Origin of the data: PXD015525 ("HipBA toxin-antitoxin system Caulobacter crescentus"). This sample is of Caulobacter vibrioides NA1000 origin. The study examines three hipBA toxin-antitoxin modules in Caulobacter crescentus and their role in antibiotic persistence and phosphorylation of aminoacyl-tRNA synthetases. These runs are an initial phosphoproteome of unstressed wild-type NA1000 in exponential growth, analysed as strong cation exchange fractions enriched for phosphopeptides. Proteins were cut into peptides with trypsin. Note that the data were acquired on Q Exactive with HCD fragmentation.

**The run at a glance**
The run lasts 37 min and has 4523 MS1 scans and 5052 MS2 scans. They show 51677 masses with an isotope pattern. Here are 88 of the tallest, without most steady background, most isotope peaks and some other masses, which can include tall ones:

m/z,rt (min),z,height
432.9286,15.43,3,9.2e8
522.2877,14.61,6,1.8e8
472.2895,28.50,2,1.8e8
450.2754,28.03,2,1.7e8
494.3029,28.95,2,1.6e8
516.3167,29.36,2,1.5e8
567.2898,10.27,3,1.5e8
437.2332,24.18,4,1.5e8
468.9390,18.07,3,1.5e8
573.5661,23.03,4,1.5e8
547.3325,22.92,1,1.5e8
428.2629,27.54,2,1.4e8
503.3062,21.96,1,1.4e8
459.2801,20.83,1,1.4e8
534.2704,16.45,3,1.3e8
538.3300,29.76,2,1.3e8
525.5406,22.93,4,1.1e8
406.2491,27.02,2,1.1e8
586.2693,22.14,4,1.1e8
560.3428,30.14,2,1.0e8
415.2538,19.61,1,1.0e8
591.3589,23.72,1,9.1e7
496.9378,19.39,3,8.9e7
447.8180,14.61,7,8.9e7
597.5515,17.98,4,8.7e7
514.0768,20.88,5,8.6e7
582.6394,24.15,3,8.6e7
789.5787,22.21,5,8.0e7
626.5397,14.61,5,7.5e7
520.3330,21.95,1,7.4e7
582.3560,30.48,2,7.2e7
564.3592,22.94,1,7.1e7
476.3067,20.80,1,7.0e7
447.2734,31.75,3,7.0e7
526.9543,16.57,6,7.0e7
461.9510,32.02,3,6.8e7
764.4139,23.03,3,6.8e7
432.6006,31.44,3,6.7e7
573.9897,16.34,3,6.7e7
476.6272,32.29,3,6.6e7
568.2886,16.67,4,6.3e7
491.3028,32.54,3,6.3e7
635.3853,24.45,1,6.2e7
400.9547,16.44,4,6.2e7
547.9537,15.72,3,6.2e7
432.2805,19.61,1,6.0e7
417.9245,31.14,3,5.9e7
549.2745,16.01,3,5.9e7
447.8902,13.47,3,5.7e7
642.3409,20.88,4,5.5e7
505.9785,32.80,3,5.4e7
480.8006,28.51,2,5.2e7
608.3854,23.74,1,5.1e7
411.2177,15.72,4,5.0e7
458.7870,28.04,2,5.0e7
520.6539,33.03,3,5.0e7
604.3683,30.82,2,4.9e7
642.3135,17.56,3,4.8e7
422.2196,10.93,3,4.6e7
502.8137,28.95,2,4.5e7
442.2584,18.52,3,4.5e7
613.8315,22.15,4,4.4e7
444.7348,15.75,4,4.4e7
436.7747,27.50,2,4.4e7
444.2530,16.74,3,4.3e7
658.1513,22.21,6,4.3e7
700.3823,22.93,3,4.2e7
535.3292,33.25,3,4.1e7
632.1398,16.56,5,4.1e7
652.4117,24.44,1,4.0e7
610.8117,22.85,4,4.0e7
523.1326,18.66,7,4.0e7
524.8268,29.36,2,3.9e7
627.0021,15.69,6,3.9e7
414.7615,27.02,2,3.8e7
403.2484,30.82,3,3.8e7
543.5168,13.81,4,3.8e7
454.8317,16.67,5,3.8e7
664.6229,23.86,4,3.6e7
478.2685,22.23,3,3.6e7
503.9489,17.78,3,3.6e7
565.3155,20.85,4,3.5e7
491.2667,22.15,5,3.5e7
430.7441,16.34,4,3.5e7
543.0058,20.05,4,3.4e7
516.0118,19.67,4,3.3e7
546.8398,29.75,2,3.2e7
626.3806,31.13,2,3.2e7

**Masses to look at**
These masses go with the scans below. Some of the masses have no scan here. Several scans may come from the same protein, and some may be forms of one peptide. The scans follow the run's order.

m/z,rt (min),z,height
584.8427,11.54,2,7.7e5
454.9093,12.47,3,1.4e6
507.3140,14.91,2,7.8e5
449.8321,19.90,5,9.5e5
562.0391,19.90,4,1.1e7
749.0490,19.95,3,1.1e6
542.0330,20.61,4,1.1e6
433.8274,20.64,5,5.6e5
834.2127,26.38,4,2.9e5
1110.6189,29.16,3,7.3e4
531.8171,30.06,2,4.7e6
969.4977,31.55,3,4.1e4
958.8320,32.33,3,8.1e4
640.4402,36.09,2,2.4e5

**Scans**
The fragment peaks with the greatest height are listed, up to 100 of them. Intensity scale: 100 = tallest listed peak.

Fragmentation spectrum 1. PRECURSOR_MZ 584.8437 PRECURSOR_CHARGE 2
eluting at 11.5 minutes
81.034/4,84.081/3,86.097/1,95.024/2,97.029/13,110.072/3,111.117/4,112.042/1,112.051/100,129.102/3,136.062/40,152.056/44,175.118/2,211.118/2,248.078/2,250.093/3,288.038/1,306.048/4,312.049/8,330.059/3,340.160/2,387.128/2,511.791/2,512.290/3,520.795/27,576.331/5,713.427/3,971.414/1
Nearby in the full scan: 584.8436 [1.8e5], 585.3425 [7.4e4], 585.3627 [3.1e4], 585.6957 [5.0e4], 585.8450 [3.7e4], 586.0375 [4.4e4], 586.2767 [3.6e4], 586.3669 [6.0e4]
Peak identities: 713.427 is y6 | 511.791 is b9 2+ | 129.102 is y1-H2O | 211.118 is b2-NH3 | 340.160 is b3-NH3 | 576.331 is precursor-NH3 2+ | 84.081 is K-NH3 immonium | 86.097 is L/I immonium
Rank 1: AREVPEAIRK, probability 0.60
Source protein: Small ribosomal subunit protein uS5 (rpsE, B8H4F1), if the peptide is right

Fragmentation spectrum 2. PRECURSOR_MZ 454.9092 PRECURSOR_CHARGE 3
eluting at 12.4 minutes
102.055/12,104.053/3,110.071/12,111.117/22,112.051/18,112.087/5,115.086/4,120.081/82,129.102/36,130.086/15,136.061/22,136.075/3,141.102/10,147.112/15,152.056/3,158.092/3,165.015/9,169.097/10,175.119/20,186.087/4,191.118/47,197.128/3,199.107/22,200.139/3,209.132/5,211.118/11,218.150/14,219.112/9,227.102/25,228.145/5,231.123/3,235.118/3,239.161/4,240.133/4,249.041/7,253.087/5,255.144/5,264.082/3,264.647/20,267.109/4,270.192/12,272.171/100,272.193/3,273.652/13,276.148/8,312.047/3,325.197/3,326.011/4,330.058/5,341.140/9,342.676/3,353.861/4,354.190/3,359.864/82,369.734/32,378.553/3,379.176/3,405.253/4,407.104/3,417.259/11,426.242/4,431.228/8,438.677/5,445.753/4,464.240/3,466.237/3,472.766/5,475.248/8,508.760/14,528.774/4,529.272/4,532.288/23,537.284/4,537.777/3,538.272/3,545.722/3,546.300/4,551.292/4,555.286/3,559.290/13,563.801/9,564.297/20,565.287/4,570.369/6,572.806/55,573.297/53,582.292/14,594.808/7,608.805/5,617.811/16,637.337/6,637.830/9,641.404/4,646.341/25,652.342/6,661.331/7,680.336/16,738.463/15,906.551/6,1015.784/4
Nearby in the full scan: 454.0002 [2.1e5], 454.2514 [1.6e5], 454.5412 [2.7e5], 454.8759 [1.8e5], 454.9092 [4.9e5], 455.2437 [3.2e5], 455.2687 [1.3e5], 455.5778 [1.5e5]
Peak identities: 147.112 is y1 | 218.150 is y2 | 472.766 is y8 2+ | 537.284 is y9 2+ | 572.806 is y10 2+ | 646.341 is y11 2+ | 431.228 is y11 3+ | 219.112 is b2 | 608.805 is b11 2+ | 129.102 is y1-H2O | 130.086 is y1-NH3 | 200.139 is y2-H2O | 528.774 is y9-NH3 2+ | 563.801 is y10-H2O 2+ | 564.297 is y10-NH3 2+ | 637.337 is y11-H2O 2+ | 637.830 is y11-NH3 2+ | 191.118 is a2 | 102.055 is E immonium | 112.087 is R-NH3 immonium | 120.081 is F immonium | 529.272 is y9-NH3 2+ M+1
Rank 1: AFAERVERGEAK, probability 0.98
Source protein: Isoprenyl transferase (uppS, Q9A707)
Likely also present: ARPEPEPEPAPAAKPVR, charge 4, m/z 453.75; its peaks: 175.119 is y1 | 228.145 is b2 | 325.197 is b3 | 551.292 is b5 | 570.369 is y5 | 641.404 is y6 | 680.336 is b6 | 738.463 is y7 | 906.551 is y9

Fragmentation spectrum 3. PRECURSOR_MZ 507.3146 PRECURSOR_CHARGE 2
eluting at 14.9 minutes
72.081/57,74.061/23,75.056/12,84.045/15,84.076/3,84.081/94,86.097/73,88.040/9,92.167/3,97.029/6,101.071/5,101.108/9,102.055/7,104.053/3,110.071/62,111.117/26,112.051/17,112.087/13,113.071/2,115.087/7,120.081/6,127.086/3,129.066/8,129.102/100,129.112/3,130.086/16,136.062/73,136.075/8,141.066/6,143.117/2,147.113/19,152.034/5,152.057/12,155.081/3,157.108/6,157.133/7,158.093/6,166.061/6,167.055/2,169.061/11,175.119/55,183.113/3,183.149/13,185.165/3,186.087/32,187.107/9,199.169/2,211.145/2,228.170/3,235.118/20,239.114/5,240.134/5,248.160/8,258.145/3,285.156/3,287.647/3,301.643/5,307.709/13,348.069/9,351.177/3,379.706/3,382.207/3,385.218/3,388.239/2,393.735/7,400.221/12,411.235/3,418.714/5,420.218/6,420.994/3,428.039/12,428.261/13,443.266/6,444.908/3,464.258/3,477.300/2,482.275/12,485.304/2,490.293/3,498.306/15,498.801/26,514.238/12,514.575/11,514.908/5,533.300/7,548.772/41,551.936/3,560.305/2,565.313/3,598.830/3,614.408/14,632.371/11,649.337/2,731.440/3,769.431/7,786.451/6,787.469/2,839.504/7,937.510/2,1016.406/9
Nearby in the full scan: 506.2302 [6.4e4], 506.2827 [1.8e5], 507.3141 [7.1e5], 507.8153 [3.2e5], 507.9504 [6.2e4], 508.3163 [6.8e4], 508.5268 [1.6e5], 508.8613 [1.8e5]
Peak identities: 175.119 is y1 | 388.239 is y3 | 614.408 is y5 | 307.709 is y5 2+ | 786.451 is y7 | 393.735 is y7 2+ | 443.266 is y8 2+ | 228.170 is b2 | 400.221 is b4 | 839.504 is b8 | 157.108 is y1-H2O | 158.093 is y1-NH3 | 769.431 is y7-NH3 | 385.218 is y7-NH3 2+ | 211.145 is b2-NH3 | 382.207 is b4-H2O | 101.108 is a1 | 498.306 is precursor-H2O 2+ | 498.801 is precursor-NH3 2+ | 72.081 is V immonium | 84.081 is K-NH3 immonium | 86.097 is L/I immonium | 88.040 is D immonium | 112.087 is R-NH3 immonium | 129.112 is R immonium
Rank 1: KVGDILGRR, probability 0.95
Source protein: Small ribosomal subunit protein uS5 (rpsE, B8H4F1)
Likely also present: ALHAQGAHVVLSGTR, charge 3, m/z 506.28; its peaks: 420.218 is y4 | 533.300 is y5 | 632.371 is y6 | 649.337 is b7 | 731.440 is y7

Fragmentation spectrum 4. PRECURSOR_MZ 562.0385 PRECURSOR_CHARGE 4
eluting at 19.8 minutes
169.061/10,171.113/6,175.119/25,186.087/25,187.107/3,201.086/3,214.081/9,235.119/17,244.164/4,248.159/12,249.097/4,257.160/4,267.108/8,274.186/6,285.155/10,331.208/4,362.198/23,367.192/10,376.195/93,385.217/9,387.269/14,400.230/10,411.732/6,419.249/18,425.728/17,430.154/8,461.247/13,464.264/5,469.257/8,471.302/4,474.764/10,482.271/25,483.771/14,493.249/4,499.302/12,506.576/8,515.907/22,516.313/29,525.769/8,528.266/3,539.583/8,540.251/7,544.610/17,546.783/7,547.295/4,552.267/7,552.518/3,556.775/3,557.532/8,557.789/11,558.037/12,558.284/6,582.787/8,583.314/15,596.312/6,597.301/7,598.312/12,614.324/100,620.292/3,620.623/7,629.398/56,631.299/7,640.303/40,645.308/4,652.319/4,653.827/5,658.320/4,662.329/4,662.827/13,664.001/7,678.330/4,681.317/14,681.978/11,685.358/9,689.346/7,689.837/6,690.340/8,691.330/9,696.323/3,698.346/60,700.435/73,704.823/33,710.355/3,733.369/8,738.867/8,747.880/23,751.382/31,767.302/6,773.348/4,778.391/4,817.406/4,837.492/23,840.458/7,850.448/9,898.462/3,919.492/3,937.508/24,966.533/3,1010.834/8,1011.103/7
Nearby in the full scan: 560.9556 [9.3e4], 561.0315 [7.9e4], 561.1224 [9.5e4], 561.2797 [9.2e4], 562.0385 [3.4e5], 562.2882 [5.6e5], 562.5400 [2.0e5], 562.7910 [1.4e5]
Peak identities: 175.119 is y1 | 274.186 is y2 | 387.269 is y3 | 516.313 is y4 | 629.398 is y5 | 700.435 is y6 | 837.492 is y7 | 419.249 is y7 2+ | 966.533 is y8 | 483.771 is y8 2+ | 598.312 is y10 2+ | 662.827 is y11 2+ | 698.346 is y12 2+ | 747.880 is y13 2+ | 544.610 is y14 3+ | 400.230 is b4 | 499.302 is b5 | 614.324 is b6 | 751.382 is b7 | 376.195 is b7 2+ | 850.448 is b8 | 425.728 is b8 2+ | 461.247 is b9 2+ | 525.769 is b10 2+ | 582.787 is b11 2+ | 640.303 is b12 2+ | 704.823 is b13 2+ | 773.348 is b14 2+ | 515.907 is b14 3+ | 539.583 is b15 3+ | 620.292 is b17 3+ | 257.160 is y2-NH3 | 474.764 is y8-H2O 2+ | 653.827 is y11-H2O 2+ | 689.346 is y12-H2O 2+ | 689.837 is y12-NH3 2+ | 738.867 is y13-H2O 2+ | 482.271 is b5-NH3 | 596.312 is b6-H2O | 597.301 is b6-NH3 | 733.369 is b7-H2O | 367.192 is b7-H2O 2+ | 631.299 is b12-H2O 2+ | 471.302 is a5 | 557.532 is precursor-H2O 4+ | 171.113 is internal VA | 201.086 is internal AE | 249.097 is internal EH-H2O | 267.108 is internal EH | 430.154 is internal AEND | 620.623 is b17 3+ M+1 | 690.340 is y12-NH3 2+ M+1
Rank 1: RSGVVDHVAENDEHALEIVR, probability 0.99
Source protein: Methylcrotonyl-CoA carboxylase carboxyl transferase subunit (CCNA_02252, A0A0H3CBL1)

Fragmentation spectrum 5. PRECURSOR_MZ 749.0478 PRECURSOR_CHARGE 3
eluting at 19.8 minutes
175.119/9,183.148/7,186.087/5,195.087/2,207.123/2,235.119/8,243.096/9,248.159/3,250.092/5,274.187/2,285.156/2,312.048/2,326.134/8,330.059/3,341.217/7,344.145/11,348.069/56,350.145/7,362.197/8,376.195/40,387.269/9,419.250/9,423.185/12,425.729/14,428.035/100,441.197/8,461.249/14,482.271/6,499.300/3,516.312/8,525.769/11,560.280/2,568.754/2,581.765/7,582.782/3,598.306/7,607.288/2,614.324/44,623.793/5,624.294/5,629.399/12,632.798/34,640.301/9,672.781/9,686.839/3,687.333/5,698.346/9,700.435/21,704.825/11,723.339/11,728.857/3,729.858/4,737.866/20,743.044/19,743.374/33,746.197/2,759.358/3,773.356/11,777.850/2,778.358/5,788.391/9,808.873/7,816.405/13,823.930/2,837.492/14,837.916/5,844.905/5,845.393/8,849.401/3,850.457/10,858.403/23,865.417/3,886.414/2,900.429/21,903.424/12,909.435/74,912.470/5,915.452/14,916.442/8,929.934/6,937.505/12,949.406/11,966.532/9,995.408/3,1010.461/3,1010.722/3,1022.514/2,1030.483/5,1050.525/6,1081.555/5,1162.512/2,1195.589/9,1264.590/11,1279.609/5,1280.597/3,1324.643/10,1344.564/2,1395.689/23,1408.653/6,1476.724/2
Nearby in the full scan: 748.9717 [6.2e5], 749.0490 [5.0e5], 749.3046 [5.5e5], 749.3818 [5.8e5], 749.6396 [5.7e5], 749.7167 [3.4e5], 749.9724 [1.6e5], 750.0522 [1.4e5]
Same neutral mass as scan 4, in a different charge state and at about the same time. Shared peaks include scan 4's y4, y5, y6, y7, y7 2+, y8, y10 2+ and y12 2+.
Peak identities: 175.119 is y1 | 274.187 is y2 | 387.269 is y3 | 516.312 is y4 | 629.399 is y5 | 700.435 is y6 | 837.492 is y7 | 419.250 is y7 2+ | 966.532 is y8 | 1081.555 is y9 | 1195.589 is y10 | 598.306 is y10 2+ | 1324.643 is y11 | 1395.689 is y12 | 698.346 is y12 2+ | 816.405 is y14 2+ | 499.300 is b5 | 614.324 is b6 | 376.195 is b7 2+ | 850.457 is b8 | 425.729 is b8 2+ | 461.249 is b9 2+ | 1050.525 is b10 | 525.769 is b10 2+ | 582.782 is b11 2+ | 1279.609 is b12 | 640.301 is b12 2+ | 1408.653 is b13 | 704.825 is b13 2+ | 773.356 is b14 2+ | 808.873 is b15 2+ | 865.417 is b16 2+ | 929.934 is b17 2+ | 1476.724 is y13-H2O | 482.271 is b5-NH3 | 743.044 is precursor-H2O 3+ | 743.374 is precursor-NH3 3+
Rank 1: RSGVVDHVAENDEHALEIVR, probability 0.99
Source protein: Methylcrotonyl-CoA carboxylase carboxyl transferase subunit (CCNA_02252, A0A0H3CBL1)

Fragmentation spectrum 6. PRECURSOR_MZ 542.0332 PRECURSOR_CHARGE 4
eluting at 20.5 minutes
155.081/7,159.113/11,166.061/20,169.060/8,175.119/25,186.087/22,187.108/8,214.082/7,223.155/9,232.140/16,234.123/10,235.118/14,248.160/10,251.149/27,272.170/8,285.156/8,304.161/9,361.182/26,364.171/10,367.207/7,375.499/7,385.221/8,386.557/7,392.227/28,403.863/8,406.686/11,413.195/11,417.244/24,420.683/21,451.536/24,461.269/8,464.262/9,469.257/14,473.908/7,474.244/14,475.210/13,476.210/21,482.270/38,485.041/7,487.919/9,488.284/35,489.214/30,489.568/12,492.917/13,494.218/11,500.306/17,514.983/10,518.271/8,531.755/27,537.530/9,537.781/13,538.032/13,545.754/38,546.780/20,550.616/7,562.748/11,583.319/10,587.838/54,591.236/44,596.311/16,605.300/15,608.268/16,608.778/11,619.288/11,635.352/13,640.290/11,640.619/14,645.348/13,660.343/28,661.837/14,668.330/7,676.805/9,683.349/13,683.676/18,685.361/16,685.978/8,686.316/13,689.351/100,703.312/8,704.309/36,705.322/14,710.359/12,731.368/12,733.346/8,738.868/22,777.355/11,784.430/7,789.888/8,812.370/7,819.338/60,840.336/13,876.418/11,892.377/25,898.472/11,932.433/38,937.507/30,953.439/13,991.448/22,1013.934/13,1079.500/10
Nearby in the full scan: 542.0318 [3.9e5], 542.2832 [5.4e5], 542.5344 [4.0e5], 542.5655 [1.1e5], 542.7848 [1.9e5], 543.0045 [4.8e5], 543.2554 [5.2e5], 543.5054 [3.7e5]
Peak identities: 175.119 is y1 | 304.161 is y2 | 417.244 is y3 | 488.284 is y4 | 635.352 is y5 | 587.838 is y10 2+ | 392.227 is y10 3+ | 645.348 is y11 2+ | 731.368 is y13 2+ | 487.919 is y13 3+ | 660.343 is y17 3+ | 689.351 is y18 3+ | 187.108 is b2 | 876.418 is b8 | 991.448 is b9 | 159.113 is a2 | 537.530 is precursor-H2O 4+ | 537.781 is precursor-NH3 4+ | 518.271 is internal VRFD | 538.032 is precursor-NH3 4+ M+1
Rank 1: VSVRFDGDDARKPSFAIER, probability 0.99
Source protein: Thioredoxin reductase (CCNA_03013, A0A0H3CAI8)
Likely also present: IHGTDRDSAHFLDLDDEGR, charge 4, m/z 543.00; its peaks: 232.140 is y2 | 251.149 is b2 | 361.182 is y3 | 476.210 is y4 | 591.236 is y5 | 932.433 is y8 | 953.439 is b9 | 1079.500 is y9

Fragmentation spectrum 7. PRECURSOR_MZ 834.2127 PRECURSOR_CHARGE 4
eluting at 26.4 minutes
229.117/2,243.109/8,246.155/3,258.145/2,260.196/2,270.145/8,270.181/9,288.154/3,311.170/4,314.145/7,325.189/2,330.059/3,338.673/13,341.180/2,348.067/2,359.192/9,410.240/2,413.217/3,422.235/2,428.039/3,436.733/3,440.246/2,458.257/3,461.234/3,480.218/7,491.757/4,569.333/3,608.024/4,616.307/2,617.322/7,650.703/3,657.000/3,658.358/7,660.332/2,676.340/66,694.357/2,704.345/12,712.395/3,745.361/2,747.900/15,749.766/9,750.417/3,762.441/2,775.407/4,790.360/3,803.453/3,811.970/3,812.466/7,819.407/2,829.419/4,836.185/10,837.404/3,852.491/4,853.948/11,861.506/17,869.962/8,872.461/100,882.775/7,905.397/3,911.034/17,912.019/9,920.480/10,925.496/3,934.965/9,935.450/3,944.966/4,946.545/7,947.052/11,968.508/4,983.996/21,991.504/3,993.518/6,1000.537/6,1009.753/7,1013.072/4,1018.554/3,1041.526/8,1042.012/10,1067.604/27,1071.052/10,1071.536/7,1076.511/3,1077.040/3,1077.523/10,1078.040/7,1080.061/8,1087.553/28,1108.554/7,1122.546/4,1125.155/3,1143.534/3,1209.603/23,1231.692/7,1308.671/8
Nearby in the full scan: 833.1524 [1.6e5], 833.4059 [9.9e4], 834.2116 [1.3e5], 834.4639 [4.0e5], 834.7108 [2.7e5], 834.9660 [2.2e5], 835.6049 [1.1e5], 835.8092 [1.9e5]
Peak identities: 480.218 is y3 | 676.340 is y5 | 338.673 is y5 2+ | 775.407 is y6 | 872.461 is y7 | 436.733 is y7 2+ | 1000.537 is y8 | 1087.553 is y9 | 258.145 is b3 | 811.970 is b16 2+ | 861.506 is b17 2+ | 911.034 is b18 2+ | 946.545 is b19 2+ | 1067.604 is b22 2+ | 749.766 is b23 3+ | 1231.692 is b25 2+ | 491.757 is y8-H2O 2+ | 803.453 is b16-NH3 2+ | 852.491 is b17-H2O 2+ | 243.109 is internal GGQ | 270.181 is internal VVA | 314.145 is internal AGGQ | 325.189 is internal QPV | 947.052 is b19 2+ M+1
Rank 1: VTGSVVRKPGDVIVNTVVAGGQLSQPVPVSW[Dioxidation]R, probability 0.40
Source protein: Organic solvent resistance transport system Ttg2D protein (CCNA_03807, A0A0H3CD94), if the peptide is right

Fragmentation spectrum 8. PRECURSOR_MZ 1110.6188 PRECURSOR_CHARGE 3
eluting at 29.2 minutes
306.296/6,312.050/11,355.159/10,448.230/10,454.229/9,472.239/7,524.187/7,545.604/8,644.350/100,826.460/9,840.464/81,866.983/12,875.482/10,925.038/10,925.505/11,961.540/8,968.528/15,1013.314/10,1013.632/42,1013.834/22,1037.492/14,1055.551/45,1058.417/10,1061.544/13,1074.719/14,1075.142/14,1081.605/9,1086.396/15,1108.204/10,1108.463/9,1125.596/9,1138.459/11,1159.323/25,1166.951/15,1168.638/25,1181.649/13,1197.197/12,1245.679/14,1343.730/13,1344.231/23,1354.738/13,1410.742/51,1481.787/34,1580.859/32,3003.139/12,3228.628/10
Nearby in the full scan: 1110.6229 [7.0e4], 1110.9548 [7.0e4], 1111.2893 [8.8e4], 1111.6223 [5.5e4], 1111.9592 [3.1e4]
Peak identities: 448.230 is y3 | 644.350 is y5 | 840.464 is y7 | 968.528 is y8 | 1055.551 is y9 | 1168.638 is y10 | 1410.742 is y13 | 1481.787 is y14 | 1580.859 is y15 | 472.239 is b5 | 875.482 is b17 2+ | 925.038 is b18 2+ | 1081.605 is b22 2+ | 1181.649 is b24 2+ | 1245.679 is b25 2+ | 1343.730 is b27 2+ | 355.159 is b4-H2O | 454.229 is b5-H2O | 866.983 is b17-NH3 2+ | 1344.231 is b27 2+ M+1
Rank 1: [Formyl]-VTGSVVRKPGDVIVNTVVAGGQLSQPVPVSWR, probability 0.30
Source protein: Organic solvent resistance transport system Ttg2D protein (CCNA_03807, A0A0H3CD94), if the peptide is right

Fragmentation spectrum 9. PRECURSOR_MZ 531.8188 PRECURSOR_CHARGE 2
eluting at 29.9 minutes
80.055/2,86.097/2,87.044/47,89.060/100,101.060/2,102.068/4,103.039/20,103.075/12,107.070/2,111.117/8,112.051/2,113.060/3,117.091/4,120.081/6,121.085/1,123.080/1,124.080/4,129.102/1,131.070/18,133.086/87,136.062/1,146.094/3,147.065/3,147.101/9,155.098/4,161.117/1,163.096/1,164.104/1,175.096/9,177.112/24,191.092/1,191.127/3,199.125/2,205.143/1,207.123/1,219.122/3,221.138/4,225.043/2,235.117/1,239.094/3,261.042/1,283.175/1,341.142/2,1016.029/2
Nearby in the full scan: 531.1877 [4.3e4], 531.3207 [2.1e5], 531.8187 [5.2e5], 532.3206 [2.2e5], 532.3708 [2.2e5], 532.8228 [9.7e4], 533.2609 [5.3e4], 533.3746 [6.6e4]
Peak identities: -
Rank 1: unknown

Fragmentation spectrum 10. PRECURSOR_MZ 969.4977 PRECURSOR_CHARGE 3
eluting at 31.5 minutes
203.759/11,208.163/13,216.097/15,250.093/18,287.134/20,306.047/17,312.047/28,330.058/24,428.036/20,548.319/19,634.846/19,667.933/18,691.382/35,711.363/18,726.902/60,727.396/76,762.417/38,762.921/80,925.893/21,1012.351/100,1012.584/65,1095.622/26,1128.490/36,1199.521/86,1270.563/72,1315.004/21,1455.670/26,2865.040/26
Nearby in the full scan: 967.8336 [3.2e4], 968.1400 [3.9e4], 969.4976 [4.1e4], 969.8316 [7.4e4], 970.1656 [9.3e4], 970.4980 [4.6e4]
Peak identities: 1128.490 is y8 | 1199.521 is y9 | 1270.563 is y10 | 1095.622 is b10 | 548.319 is b10 2+ | 691.382 is b13 2+ | 726.902 is b14 2+ | 762.417 is b15 2+ | 287.134 is internal SQA
Rank 1: IRPPFNVTAVSQAAALAAW[Dioxidation]EDQDYLK, probability 0.35
Source protein: Histidinol-phosphate aminotransferase 2 (hisC2, Q9A5B6), if the peptide is right

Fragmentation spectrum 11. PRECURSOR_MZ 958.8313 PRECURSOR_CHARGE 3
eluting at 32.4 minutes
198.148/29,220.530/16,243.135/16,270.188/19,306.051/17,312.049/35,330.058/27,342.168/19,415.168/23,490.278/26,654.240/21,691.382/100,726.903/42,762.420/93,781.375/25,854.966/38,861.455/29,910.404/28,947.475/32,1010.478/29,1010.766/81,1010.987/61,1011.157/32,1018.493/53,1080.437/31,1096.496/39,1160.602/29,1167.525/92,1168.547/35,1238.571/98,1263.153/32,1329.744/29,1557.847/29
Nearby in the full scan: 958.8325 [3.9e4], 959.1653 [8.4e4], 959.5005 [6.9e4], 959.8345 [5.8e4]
Peak identities: 781.375 is y6 | 910.404 is y7 | 1096.496 is y8 | 1167.525 is y9 | 1238.571 is y10 | 270.188 is b2 | 691.382 is b13 2+ | 726.903 is b14 2+ | 762.420 is b15 2+ | 490.278 is b9-NH3 2+ | 1160.602 is b22-NH3 2+
Rank 1: IRPPFNVTAVSQAAALAAWEDQDYLK, probability 0.90
Source protein: Histidinol-phosphate aminotransferase 2 (hisC2, Q9A5B6)

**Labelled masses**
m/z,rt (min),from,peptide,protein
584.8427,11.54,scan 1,AREVPEAIRK (uncertain),"rpsE, if the peptide is right"
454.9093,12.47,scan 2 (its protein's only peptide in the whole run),AFAERVERGEAK,uppS (rests on one peptide)
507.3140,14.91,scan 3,KVGDILGRR,rpsE
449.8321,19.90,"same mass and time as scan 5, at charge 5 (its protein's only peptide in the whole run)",RSGVVDHVAENDEHALEIVR,Methylcrotonyl-CoA carboxylase carboxyl transferase subunit (A0A0H3CBL1) (rests on one peptide)
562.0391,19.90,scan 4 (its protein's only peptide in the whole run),RSGVVDHVAENDEHALEIVR,Methylcrotonyl-CoA carboxylase carboxyl transferase subunit (A0A0H3CBL1) (rests on one peptide)
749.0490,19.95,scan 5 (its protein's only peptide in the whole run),RSGVVDHVAENDEHALEIVR,Methylcrotonyl-CoA carboxylase carboxyl transferase subunit (A0A0H3CBL1) (rests on one peptide)
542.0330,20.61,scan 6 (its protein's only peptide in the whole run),VSVRFDGDDARKPSFAIER,Thioredoxin reductase (A0A0H3CAI8) (rests on one peptide)
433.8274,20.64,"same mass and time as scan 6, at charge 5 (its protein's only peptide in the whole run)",VSVRFDGDDARKPSFAIER,Thioredoxin reductase (A0A0H3CAI8) (rests on one peptide)
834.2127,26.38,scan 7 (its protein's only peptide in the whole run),VTGSVVRKPGDVIVNTVVAGGQLSQPVPVSW[Dioxidation]R (only a guess),"Organic solvent resistance transport system Ttg2D protein (A0A0H3CD94), if the peptide is right (rests on one peptide)"
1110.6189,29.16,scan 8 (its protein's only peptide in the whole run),[Formyl]-VTGSVVRKPGDVIVNTVVAGGQLSQPVPVSWR (only a guess),"Organic solvent resistance transport system Ttg2D protein (A0A0H3CD94), if the peptide is right (rests on one peptide)"
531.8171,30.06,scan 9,"probably a PEG-type polymer or detergent, one of a series with steps of C2H4O",-
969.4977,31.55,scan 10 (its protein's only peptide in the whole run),IRPPFNVTAVSQAAALAAW[Dioxidation]EDQDYLK (only a guess),"hisC2, if the peptide is right (rests on one peptide)"
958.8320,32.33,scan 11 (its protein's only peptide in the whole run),IRPPFNVTAVSQAAALAAWEDQDYLK,hisC2 (rests on one peptide)
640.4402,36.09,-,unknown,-